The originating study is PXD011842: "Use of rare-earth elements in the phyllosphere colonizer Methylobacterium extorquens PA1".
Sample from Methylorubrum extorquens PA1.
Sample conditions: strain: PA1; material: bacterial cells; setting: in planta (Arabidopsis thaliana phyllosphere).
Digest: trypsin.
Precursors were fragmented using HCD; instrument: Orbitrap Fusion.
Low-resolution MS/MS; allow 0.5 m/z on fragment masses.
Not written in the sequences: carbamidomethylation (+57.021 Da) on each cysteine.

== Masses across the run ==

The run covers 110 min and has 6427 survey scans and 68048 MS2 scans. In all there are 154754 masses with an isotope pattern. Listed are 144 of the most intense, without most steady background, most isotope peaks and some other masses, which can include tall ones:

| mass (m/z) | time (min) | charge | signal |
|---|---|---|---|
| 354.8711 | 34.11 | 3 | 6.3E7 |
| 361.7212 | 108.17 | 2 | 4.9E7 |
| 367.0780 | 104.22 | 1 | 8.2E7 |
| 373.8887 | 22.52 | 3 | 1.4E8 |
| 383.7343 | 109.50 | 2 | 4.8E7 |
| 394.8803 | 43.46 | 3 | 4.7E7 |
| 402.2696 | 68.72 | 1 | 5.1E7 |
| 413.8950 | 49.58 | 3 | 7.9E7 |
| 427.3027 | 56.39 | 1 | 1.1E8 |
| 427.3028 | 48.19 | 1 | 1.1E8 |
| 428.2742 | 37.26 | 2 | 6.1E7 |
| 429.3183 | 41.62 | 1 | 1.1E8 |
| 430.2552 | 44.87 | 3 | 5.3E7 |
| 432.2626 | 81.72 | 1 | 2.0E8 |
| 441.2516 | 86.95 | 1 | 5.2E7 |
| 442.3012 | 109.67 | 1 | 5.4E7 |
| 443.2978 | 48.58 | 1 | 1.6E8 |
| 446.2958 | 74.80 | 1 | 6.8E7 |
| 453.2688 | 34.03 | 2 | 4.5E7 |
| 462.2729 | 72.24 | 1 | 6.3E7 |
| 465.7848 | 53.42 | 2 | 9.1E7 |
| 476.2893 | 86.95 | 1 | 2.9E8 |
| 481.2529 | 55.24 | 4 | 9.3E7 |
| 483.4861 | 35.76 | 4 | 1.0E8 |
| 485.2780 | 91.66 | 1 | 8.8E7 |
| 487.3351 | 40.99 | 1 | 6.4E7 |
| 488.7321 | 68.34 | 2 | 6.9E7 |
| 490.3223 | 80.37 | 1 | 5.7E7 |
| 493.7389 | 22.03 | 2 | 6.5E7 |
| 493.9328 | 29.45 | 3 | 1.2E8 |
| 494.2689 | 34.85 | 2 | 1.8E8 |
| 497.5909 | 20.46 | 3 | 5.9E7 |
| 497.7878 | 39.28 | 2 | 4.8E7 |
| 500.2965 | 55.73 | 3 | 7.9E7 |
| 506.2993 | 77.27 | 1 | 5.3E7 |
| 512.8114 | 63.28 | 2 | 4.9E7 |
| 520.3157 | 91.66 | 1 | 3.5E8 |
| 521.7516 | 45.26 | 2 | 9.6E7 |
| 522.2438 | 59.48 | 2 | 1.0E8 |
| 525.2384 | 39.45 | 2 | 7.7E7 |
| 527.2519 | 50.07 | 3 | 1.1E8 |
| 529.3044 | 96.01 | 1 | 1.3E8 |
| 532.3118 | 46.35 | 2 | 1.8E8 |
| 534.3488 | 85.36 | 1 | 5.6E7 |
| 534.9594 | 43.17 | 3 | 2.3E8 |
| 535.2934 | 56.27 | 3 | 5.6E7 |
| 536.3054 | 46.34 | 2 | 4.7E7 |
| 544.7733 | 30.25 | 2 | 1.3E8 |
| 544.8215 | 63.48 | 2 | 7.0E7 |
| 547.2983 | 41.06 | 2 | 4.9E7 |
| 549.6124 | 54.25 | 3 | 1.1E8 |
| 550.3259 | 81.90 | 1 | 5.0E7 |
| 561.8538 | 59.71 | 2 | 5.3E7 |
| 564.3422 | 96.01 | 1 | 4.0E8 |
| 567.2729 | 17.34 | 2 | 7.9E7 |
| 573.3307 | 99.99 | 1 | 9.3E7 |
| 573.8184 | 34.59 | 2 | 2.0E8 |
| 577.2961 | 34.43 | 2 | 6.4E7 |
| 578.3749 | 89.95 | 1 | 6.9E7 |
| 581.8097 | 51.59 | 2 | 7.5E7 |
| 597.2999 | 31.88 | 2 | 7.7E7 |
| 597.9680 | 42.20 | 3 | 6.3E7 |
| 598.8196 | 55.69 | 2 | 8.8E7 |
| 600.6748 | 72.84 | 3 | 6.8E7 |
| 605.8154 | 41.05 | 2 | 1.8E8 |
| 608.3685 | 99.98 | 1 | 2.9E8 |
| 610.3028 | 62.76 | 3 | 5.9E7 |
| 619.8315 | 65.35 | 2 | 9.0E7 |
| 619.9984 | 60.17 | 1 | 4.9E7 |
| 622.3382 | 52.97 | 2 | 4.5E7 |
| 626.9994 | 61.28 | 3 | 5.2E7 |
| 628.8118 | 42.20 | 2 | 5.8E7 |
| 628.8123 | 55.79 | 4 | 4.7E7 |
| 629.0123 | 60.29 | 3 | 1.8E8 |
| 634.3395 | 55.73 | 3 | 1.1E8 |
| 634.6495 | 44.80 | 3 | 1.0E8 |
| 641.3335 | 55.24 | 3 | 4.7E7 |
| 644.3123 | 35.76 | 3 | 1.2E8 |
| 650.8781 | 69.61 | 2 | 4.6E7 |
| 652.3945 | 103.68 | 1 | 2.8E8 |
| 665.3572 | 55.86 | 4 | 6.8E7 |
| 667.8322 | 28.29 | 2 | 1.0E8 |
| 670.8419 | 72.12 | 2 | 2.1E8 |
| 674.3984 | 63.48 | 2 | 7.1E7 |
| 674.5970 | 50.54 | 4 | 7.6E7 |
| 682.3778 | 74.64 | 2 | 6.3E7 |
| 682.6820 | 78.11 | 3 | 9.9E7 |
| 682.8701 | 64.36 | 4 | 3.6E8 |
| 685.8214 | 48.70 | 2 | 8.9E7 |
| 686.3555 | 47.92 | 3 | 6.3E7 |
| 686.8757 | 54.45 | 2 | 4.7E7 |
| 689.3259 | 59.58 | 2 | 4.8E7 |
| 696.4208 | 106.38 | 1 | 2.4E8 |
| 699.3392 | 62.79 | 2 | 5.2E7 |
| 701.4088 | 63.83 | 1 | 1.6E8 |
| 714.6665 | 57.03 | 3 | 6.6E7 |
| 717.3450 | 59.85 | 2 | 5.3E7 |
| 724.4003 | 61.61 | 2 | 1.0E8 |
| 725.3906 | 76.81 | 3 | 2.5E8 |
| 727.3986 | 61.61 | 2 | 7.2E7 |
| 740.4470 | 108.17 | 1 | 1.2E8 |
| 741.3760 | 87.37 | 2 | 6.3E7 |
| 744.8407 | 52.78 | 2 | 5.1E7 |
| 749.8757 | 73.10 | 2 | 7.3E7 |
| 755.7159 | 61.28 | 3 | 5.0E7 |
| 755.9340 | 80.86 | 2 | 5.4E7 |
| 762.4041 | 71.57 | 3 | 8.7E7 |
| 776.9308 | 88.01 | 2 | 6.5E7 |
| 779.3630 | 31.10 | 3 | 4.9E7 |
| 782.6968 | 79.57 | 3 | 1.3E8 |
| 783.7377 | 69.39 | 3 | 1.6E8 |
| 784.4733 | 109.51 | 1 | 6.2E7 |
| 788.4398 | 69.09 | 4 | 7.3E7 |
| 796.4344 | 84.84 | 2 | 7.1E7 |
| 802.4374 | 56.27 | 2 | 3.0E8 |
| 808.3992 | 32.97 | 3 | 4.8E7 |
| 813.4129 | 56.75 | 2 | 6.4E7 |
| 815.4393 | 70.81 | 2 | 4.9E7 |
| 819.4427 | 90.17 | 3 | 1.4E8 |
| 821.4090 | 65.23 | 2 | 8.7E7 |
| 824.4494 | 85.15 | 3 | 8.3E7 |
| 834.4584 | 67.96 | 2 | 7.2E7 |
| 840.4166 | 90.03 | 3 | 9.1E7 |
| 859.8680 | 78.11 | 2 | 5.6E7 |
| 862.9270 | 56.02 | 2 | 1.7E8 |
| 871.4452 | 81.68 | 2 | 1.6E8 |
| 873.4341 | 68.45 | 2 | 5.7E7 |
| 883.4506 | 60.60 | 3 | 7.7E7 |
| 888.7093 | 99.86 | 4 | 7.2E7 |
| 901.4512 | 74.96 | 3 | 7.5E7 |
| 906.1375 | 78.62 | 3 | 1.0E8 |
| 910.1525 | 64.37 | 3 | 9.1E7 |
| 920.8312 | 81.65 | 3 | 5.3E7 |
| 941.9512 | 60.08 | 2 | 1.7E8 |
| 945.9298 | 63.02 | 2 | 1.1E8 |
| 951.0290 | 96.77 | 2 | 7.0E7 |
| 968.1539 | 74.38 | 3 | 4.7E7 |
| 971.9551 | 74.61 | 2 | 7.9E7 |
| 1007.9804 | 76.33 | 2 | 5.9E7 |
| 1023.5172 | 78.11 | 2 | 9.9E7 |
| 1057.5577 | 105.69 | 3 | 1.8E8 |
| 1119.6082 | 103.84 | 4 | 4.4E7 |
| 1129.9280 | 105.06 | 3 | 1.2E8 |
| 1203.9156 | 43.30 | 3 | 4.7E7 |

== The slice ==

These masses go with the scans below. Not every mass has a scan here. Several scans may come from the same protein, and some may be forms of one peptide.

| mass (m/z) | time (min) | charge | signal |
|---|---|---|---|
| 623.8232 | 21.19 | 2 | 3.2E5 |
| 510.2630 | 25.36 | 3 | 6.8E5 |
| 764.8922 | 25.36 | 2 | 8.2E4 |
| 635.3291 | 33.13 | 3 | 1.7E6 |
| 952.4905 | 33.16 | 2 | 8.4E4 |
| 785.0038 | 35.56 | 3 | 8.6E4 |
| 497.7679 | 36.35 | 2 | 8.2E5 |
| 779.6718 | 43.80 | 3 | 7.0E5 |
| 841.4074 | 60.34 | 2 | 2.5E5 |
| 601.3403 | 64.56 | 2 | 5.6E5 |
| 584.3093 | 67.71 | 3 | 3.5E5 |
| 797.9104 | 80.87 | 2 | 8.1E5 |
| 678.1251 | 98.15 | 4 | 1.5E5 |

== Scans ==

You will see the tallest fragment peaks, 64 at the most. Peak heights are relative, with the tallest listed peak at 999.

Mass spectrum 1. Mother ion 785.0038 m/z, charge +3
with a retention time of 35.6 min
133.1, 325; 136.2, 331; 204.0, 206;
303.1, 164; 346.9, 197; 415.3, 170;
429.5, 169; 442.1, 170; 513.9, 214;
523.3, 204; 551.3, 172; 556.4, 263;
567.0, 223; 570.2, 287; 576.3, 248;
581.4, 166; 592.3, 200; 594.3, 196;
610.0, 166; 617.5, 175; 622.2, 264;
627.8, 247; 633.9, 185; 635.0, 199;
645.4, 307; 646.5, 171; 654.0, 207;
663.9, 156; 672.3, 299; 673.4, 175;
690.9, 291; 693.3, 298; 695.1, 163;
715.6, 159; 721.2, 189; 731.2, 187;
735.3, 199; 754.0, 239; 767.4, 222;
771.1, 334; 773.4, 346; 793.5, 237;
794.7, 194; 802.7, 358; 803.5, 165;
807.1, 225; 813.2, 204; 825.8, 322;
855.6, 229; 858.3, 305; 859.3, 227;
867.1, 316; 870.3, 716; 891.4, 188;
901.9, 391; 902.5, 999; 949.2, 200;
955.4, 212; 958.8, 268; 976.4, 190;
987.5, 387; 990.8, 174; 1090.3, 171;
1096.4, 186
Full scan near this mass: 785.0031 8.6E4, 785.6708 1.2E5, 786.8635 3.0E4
Peak identities: 136.2 imm Y; 551.3 b5; 556.4 y5; 622.2 b6; 690.9 b13-H2O 2+; 802.7 y14 2+; 901.9 y16 2+; 955.4 y8; 958.8 y17 2+; 1090.3 b20 2+
Top candidate: YGCGIAQCGACTVHM[+15.9949]DGQPVR
Certainty: highly likely
Source protein: (2Fe-2S)-binding protein (KEC54_04565, A0AAX3WJJ8, Methylorubrum extorquens)

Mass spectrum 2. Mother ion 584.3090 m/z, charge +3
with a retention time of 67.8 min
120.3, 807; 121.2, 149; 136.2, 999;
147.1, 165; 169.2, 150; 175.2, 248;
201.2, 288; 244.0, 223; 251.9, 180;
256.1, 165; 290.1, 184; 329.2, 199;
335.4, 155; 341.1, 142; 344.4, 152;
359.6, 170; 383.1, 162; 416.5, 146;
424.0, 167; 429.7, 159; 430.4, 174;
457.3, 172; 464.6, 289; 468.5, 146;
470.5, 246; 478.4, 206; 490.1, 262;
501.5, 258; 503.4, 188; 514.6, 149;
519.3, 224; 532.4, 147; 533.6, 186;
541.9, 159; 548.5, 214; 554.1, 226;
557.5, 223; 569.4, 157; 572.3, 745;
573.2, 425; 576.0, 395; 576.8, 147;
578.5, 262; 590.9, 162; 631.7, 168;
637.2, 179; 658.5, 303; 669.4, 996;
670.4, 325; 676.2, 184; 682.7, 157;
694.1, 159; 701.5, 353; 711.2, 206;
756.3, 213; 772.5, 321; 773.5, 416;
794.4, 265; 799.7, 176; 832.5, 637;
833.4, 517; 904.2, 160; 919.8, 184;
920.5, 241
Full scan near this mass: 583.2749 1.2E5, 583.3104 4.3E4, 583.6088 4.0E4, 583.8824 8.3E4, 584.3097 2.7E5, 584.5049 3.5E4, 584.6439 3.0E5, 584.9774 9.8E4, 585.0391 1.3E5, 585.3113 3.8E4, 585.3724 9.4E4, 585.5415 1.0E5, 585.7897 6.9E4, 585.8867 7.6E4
Peak identities: 120.3 imm F; 136.2 imm Y; 147.1 y1; 329.2 b3; 335.4 b7 2+; 430.4 y4; 501.5 y5; 541.9 y10 2+; 572.3 y6; 578.5 p-H2O 3+; 669.4 b7; 670.4 b7 isotope; 701.5 y7; 772.5 y8; 832.5 b8
Top candidate: RATPGADYFAEAAAIVK
Certainty: almost certain
Source protein: Xanthine dehydrogenase family protein molybdopterin-binding subunit (KEC54_04570, A0AAX3WJ36, Methylorubrum extorquens)

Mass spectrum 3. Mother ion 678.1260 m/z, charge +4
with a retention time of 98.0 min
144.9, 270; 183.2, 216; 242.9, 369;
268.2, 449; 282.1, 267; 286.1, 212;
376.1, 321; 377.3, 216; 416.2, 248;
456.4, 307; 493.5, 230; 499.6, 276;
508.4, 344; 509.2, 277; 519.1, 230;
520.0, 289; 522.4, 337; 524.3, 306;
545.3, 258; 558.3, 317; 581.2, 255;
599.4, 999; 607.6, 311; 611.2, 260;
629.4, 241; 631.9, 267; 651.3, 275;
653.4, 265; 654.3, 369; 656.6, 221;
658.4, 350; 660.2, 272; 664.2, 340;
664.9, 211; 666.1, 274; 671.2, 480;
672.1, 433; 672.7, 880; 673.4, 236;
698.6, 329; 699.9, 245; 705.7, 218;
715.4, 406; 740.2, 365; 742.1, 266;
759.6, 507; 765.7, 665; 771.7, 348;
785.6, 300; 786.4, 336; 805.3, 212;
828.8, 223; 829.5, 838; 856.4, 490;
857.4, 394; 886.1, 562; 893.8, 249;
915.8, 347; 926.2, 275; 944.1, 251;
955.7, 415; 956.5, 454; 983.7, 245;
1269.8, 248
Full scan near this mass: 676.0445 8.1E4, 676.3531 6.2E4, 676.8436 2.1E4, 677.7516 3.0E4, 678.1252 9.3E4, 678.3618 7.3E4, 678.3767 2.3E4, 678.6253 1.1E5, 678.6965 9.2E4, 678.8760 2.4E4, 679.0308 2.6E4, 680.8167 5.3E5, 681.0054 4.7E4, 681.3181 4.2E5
Peak identities: 286.1 b3; 599.4 y5; 664.9 b13 2+; 698.6 y6; 740.2 y14 2+; 785.6 y7; 856.4 y8; 955.7 y9
Top candidate: ATLLPHIGDAIEPLAIEVASVGVMHR
Certainty: highly likely
Source protein: SDR family NAD(P)-dependent oxidoreductase (KEC54_10655, A0AAX3WK37, Methylorubrum extorquens)

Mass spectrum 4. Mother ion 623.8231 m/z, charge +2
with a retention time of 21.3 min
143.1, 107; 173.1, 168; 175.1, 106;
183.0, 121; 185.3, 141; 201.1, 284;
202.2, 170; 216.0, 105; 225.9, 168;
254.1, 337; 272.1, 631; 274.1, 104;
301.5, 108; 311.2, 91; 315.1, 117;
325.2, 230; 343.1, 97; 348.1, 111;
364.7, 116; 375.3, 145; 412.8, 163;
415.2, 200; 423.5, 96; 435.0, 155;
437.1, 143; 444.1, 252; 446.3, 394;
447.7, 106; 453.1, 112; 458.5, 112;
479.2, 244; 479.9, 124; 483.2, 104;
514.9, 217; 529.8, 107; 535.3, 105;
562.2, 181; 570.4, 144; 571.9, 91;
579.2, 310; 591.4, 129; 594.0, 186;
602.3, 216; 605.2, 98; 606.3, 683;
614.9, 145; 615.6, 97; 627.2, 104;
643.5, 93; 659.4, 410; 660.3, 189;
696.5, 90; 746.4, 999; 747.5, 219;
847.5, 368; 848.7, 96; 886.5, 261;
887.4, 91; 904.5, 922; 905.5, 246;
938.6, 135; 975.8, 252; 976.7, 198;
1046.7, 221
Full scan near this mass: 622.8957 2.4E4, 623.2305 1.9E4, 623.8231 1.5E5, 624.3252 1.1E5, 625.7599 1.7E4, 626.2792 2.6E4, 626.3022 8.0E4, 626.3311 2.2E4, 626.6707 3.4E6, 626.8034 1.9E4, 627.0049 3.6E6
Peak identities: 173.1 a2; 175.1 y1; 183.0 b2-H2O; 201.1 b2; 254.1 b3-H2O; 272.1 b3; 274.1 y2; 325.2 b4-H2O; 343.1 b4; 375.3 y3; 446.3 y4; 483.2 b6-H2O; 570.4 b7-H2O; 602.3 y6; 614.9 p-H2O 2+; 659.4 y7; 660.3 y7 isotope; 746.4 y8; 747.5 y8 isotope; 847.5 y9; 886.5 y10-H2O; 887.4 y10-H2O isotope; 904.5 y10; 905.5 y10 isotope; 1046.7 y12
Top candidate: EAAAGTSGGVATVR
Certainty: almost certain
Source protein: TonB family protein (KEC54_09275, A0AAX3WMB3, Methylorubrum extorquens)

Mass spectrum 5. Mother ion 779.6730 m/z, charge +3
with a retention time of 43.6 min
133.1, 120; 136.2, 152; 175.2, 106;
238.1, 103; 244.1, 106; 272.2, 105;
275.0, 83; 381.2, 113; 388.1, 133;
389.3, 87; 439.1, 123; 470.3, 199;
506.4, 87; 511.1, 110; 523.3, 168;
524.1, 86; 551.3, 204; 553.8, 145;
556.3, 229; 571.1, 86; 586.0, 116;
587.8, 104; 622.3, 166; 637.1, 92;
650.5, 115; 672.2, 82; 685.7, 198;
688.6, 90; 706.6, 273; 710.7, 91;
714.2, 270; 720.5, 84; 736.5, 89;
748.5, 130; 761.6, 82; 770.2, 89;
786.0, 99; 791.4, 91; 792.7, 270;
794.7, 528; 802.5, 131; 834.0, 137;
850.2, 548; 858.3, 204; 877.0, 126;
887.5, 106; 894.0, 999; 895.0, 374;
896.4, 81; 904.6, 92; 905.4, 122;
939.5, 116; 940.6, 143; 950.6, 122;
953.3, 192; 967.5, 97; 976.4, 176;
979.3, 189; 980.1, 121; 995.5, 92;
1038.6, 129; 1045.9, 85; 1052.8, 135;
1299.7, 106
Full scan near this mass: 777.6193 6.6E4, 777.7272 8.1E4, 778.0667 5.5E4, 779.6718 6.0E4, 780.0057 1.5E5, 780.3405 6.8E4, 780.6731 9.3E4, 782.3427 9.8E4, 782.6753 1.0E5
Compared with scan 1, this peptide measures about 15.99 Da lighter. The peaks in common include scan 1's b5, b6 and y5. Moved by the same mass, divided by the ion's charge: that scan's y8 to 939.5, y14 2+ to 794.7, y16 2+ to 894.0, y17 2+ to 950.6.
Peak identities: 175.2 y1; 381.2 b3; 470.3 y8 2+; 551.3 b5; 556.3 y5; 622.3 b6; 650.5 y11 2+ or b12 2+; 685.7 y12 2+; 706.6 y19 3+; 714.2 y13 2+; 794.7 y14 2+; 802.5 y7; 834.0 b15 2+; 858.3 y15 2+; 894.0 y16 2+; 939.5 y8; 950.6 y17 2+; 967.5 b9; 979.3 y18 2+; 1038.6 y9; 1299.7 y11 or b12
Top candidate: YGCGIAQCGACTVHMDGQPVR
Certainty: almost certain
Source protein: (2Fe-2S)-binding protein (KEC54_04565, A0AAX3WJJ8, Methylorubrum extorquens)

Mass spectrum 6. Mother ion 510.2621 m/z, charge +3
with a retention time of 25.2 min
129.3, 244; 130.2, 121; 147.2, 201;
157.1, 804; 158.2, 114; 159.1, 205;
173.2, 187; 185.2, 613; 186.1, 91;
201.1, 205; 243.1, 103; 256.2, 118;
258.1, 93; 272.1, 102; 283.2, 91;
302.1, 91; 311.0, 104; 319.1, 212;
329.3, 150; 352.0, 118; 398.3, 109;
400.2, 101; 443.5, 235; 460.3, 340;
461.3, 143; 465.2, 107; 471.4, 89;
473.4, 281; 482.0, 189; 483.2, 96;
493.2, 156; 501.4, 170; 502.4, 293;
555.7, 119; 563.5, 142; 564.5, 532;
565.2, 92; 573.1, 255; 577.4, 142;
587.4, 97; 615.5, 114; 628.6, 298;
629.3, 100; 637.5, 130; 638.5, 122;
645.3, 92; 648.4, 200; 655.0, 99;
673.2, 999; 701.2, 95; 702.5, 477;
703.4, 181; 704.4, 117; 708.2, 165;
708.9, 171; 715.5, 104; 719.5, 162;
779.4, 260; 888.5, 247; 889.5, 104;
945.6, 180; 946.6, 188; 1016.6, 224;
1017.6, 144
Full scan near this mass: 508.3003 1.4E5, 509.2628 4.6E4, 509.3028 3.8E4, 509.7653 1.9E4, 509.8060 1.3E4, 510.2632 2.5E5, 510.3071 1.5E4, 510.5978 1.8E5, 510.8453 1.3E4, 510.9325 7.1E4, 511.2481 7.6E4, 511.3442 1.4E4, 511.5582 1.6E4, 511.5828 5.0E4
Peak identities: 147.2 y1; 157.1 a2; 159.1 imm W; 185.2 b2; 256.2 b3; 352.0 y7 2+; 460.3 y4; 461.3 y4 isotope; 471.4 b10 2+; 473.4 y9 2+; 573.1 y11 2+; 637.5 y12 2+; 645.3 y6; 673.2 y13 2+; 702.5 y7; 703.4 y7 isotope; 888.5 y8; 889.5 y8 isotope; 945.6 y9; 1016.6 y10; 1017.6 y10 isotope
Top candidate: LAAEQAGWGGKPSEK
Certainty: almost certain
Source protein: Xanthine dehydrogenase family protein molybdopterin-binding subunit (KEC54_04570, A0AAX3WJ36, Methylorubrum extorquens)

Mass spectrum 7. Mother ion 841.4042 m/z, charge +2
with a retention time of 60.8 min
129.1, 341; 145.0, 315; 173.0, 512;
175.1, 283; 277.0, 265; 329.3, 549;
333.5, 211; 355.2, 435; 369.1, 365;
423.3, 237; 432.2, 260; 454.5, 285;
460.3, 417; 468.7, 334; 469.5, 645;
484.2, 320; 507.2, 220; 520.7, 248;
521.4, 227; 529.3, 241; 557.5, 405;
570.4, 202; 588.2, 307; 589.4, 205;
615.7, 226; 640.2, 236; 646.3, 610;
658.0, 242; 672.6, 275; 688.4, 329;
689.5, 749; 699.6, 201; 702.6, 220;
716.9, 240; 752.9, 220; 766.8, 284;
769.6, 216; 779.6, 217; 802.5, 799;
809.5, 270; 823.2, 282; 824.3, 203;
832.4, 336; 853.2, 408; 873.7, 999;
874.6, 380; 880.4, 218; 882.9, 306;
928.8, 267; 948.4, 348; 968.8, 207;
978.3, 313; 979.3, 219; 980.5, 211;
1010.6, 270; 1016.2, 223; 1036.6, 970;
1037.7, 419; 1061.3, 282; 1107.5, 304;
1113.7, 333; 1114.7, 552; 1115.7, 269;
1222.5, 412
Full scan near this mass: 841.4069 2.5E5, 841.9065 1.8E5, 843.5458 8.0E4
Peak identities: 145.0 b2; 175.1 y1; 329.3 b4-H2O; 432.2 a5; 460.3 y4 or b5; 570.4 y5-H2O; 588.2 y5; 646.3 b7; 689.5 y6; 769.6 y14 2+; 802.5 y7; 809.5 b8; 832.4 p-H2O 2+; 873.7 y8; 874.6 y8 isotope; 880.4 b9; 1036.6 y9; 1037.7 y9 isotope; 1107.5 y10; 1222.5 y11 or b12
Top candidate: SGSDLDAYAITQGVER
Certainty: almost certain
Source protein: SDR family NAD(P)-dependent oxidoreductase (KEC54_10655, A0AAX3WK37, Methylorubrum extorquens)

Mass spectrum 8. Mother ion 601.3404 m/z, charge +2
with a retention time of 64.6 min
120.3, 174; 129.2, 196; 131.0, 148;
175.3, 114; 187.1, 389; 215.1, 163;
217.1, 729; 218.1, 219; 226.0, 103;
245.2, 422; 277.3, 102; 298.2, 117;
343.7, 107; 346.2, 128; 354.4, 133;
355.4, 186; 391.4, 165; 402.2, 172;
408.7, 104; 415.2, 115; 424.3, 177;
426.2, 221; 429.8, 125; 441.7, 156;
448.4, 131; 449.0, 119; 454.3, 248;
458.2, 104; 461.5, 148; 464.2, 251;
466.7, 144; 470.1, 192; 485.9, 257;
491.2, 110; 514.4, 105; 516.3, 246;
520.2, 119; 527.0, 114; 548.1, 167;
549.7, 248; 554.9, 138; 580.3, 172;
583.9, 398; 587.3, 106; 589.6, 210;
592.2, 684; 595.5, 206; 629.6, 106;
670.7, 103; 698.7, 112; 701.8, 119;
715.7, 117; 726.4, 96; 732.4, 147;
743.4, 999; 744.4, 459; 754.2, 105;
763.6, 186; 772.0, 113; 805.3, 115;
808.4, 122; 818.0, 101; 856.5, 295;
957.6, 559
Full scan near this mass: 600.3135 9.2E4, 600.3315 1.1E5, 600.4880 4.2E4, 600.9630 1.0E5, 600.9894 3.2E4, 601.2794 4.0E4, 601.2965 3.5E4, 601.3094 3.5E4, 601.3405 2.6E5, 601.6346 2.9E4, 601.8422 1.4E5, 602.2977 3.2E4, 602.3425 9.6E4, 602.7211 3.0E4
Peak identities: 175.3 y1; 217.1 a2; 245.2 b2; 346.2 b3; 402.2 y4; 516.3 y5; 592.2 p-H2O 2+; 726.4 y7-NH3; 743.4 y7; 744.4 y7 isotope; 856.5 y8; 957.6 y9
Top candidate: MLTLNLNGVAR
Certainty: almost certain
Source protein: (2Fe-2S)-binding protein (KEC54_04565, A0AAX3WJJ8, Methylorubrum extorquens)

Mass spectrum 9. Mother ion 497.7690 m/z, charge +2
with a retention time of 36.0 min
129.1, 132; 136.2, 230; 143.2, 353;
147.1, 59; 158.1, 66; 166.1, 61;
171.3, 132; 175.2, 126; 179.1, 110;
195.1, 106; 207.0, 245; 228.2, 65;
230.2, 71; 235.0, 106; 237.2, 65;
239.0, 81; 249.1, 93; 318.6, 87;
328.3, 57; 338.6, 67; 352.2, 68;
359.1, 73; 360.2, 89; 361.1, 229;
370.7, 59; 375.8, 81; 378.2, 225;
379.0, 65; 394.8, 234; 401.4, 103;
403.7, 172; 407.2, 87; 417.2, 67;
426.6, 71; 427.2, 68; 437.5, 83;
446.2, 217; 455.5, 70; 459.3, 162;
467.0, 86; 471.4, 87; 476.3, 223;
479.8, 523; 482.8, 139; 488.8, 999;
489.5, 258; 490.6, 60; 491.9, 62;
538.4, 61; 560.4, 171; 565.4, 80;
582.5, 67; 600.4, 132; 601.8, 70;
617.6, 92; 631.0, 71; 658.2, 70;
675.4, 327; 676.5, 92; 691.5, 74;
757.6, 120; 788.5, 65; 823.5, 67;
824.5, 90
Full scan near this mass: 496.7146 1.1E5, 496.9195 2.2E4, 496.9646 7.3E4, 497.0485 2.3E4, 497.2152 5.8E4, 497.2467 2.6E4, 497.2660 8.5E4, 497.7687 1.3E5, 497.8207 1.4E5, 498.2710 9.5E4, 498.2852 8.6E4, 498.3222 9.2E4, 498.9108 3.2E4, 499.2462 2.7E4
Peak identities: no assignments
Top candidate: no reliable match

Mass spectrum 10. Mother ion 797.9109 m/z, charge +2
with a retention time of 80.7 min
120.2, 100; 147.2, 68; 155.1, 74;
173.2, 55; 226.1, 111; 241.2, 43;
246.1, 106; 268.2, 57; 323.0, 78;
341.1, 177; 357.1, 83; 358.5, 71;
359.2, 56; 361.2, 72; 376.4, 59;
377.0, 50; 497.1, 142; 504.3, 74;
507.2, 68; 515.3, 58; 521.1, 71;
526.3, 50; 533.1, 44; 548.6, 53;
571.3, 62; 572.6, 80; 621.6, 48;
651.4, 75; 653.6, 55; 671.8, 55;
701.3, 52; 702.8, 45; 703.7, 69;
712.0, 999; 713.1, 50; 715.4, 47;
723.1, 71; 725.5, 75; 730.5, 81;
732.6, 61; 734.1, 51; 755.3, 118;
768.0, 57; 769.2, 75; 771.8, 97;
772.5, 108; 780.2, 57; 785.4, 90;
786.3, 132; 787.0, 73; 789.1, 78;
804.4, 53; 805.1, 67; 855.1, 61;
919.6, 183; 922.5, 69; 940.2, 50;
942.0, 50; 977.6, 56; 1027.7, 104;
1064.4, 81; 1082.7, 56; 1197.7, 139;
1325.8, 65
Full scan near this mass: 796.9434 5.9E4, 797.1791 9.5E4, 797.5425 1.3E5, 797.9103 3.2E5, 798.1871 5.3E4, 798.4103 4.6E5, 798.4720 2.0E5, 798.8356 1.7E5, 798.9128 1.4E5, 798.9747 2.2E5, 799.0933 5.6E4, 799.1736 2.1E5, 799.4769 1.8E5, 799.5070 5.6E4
Compared with scan 2, the neutral mass is about 156.10 Da lighter. The peaks in common include that scan's y1, y6 and y8. Shifted by that mass: that scan's b3 to 173.2 (b2 here).
Peak identities: 120.2 imm F; 147.2 y1; 155.1 b2-H2O; 173.2 b2; 246.1 y2; 359.2 y3; 572.6 y6; 712.0 y14 2+; 772.5 y8; 789.1 p-H2O 2+; 919.6 y9; 1082.7 y10; 1197.7 y11; 1325.8 y13
Top candidate: ATPGADYFAEAAAIVK
Certainty: almost certain
Source protein: Xanthine dehydrogenase family protein molybdopterin-binding subunit (KEC54_04570, A0AAX3WJ36, Methylorubrum extorquens)

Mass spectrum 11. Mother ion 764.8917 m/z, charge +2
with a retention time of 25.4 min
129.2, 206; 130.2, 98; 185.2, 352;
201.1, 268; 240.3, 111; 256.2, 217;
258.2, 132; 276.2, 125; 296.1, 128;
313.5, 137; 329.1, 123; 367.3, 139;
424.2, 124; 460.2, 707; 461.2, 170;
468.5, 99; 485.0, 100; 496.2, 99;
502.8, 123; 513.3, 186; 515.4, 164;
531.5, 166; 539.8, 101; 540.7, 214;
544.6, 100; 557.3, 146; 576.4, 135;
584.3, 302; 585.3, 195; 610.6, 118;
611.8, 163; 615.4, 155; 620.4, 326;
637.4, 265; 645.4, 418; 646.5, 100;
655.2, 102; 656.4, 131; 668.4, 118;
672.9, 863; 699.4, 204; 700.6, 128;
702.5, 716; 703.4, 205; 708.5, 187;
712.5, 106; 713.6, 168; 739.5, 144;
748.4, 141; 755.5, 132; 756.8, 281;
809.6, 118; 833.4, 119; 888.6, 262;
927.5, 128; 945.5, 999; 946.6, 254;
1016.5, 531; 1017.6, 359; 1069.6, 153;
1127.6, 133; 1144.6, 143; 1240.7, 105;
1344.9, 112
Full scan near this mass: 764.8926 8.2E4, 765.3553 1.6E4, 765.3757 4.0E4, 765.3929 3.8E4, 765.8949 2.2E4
Same neutral mass as scan 6, at another charge and at about the same time. Shared peaks include that scan's y4, y6, y7, y8, y9, y10, y12 2+ and y13 2+.
Peak identities: 185.2 b2; 256.2 b3; 258.2 y2-H2O; 276.2 y2; 367.3 b4-H2O; 460.2 y4; 461.2 y4 isotope; 496.2 b5-NH3; 513.3 b5; 584.3 b6; 637.4 y12 2+; 645.4 y6; 646.5 y6 isotope; 672.9 y13 2+; 702.5 y7; 703.4 y7 isotope; 708.5 y14 2+; 888.6 y8; 927.5 y9-H2O; 945.5 y9; 946.6 y9 isotope; 1016.5 y10; 1017.6 y10 isotope; 1069.6 b11; 1127.6 y11-NH3; 1144.6 y11
Top candidate: LAAEQAGWGGKPSEK
Certainty: almost certain
Source protein: Xanthine dehydrogenase family protein molybdopterin-binding subunit (KEC54_04570, A0AAX3WJ36, Methylorubrum extorquens)

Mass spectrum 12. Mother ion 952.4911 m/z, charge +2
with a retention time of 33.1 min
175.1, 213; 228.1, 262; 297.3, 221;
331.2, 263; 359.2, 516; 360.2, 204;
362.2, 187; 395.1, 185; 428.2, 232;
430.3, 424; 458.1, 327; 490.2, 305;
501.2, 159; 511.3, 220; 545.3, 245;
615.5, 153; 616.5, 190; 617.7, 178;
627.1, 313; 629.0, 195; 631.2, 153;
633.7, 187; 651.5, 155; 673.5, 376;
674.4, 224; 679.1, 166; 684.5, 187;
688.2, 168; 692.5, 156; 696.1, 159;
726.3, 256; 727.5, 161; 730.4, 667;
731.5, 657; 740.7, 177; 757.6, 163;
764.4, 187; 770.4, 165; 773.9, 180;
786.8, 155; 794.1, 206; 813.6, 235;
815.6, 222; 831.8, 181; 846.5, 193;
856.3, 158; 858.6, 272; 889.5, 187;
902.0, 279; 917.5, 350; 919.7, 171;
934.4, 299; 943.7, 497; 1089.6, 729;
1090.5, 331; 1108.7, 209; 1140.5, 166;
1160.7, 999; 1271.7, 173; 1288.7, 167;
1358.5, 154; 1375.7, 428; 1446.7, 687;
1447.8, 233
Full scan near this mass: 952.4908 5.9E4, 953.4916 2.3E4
Peak identities: 228.1 b3-H2O; 331.2 a4; 359.2 b4; 362.2 y4; 430.3 a5; 458.1 b5; 490.2 y5; 511.3 b6-H2O; 545.3 y12 2+; 674.4 y7; 731.5 y8; 815.6 b9; 846.5 y9; 858.6 y19 2+; 902.0 y20 2+; 917.5 y10; 943.7 p-H2O 2+; 1089.6 y12; 1090.5 y12 isotope; 1160.7 y13; 1288.7 y14; 1375.7 y15; 1446.7 y16; 1447.8 y16 isotope
Top candidate: TSGLVASQAGDADGAIKGSAK
Certainty: almost certain
Source protein: Xanthine dehydrogenase family protein molybdopterin-binding subunit (KEC54_04570, A0AAX3WJ36, Methylorubrum extorquens)

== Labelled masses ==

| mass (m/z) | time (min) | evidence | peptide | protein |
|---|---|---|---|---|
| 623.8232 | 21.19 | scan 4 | EAAAGTSGGVATVR | TonB family protein (A0AAX3WMB3) |
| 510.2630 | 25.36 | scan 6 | LAAEQAGWGGKPSEK | Xanthine dehydrogenase family protein molybdopterin-binding subunit (A0AAX3WJ36) |
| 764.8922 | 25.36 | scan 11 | LAAEQAGWGGKPSEK | Xanthine dehydrogenase family protein molybdopterin-binding subunit (A0AAX3WJ36) |
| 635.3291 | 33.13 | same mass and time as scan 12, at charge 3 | TSGLVASQAGDADGAIKGSAK | Xanthine dehydrogenase family protein molybdopterin-binding subunit (A0AAX3WJ36) |
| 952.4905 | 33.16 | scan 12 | TSGLVASQAGDADGAIKGSAK | Xanthine dehydrogenase family protein molybdopterin-binding subunit (A0AAX3WJ36) |
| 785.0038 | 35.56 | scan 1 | YGCGIAQCGACTVHM[+15.9949]DGQPVR | (2Fe-2S)-binding protein (A0AAX3WJJ8) |
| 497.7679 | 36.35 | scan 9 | unassigned | - |
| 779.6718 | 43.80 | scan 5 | YGCGIAQCGACTVHMDGQPVR | (2Fe-2S)-binding protein (A0AAX3WJJ8) |
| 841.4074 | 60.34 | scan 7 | SGSDLDAYAITQGVER | SDR family NAD(P)-dependent oxidoreductase (A0AAX3WK37) |
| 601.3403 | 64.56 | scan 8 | MLTLNLNGVAR | (2Fe-2S)-binding protein (A0AAX3WJJ8) |
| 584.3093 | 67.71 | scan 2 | RATPGADYFAEAAAIVK | Xanthine dehydrogenase family protein molybdopterin-binding subunit (A0AAX3WJ36) |
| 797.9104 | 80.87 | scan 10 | ATPGADYFAEAAAIVK | Xanthine dehydrogenase family protein molybdopterin-binding subunit (A0AAX3WJ36) |
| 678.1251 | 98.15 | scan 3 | ATLLPHIGDAIEPLAIEVASVGVMHR | SDR family NAD(P)-dependent oxidoreductase (A0AAX3WK37) |

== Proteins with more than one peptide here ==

- Scans 1, 5 and 8: 2 peptides of (2Fe-2S)-binding protein (KEC54_04565, A0AAX3WJJ8, Methylorubrum extorquens). These scans cover residues 1-11 and 36-56 of its 151 residues.
- Scans 2, 6, 10, 11 and 12: 4 peptides of Xanthine dehydrogenase family protein molybdopterin-binding subunit (KEC54_04570, A0AAX3WJ36, Methylorubrum extorquens). These scans cover residues 314-334, 406-422 and 571-585 of its 731 residues.
- Scans 3 and 7: 2 peptides of SDR family NAD(P)-dependent oxidoreductase (KEC54_10655, A0AAX3WK37, Methylorubrum extorquens). These scans cover residues 800-825 and 1161-1176 of its 2468 residues.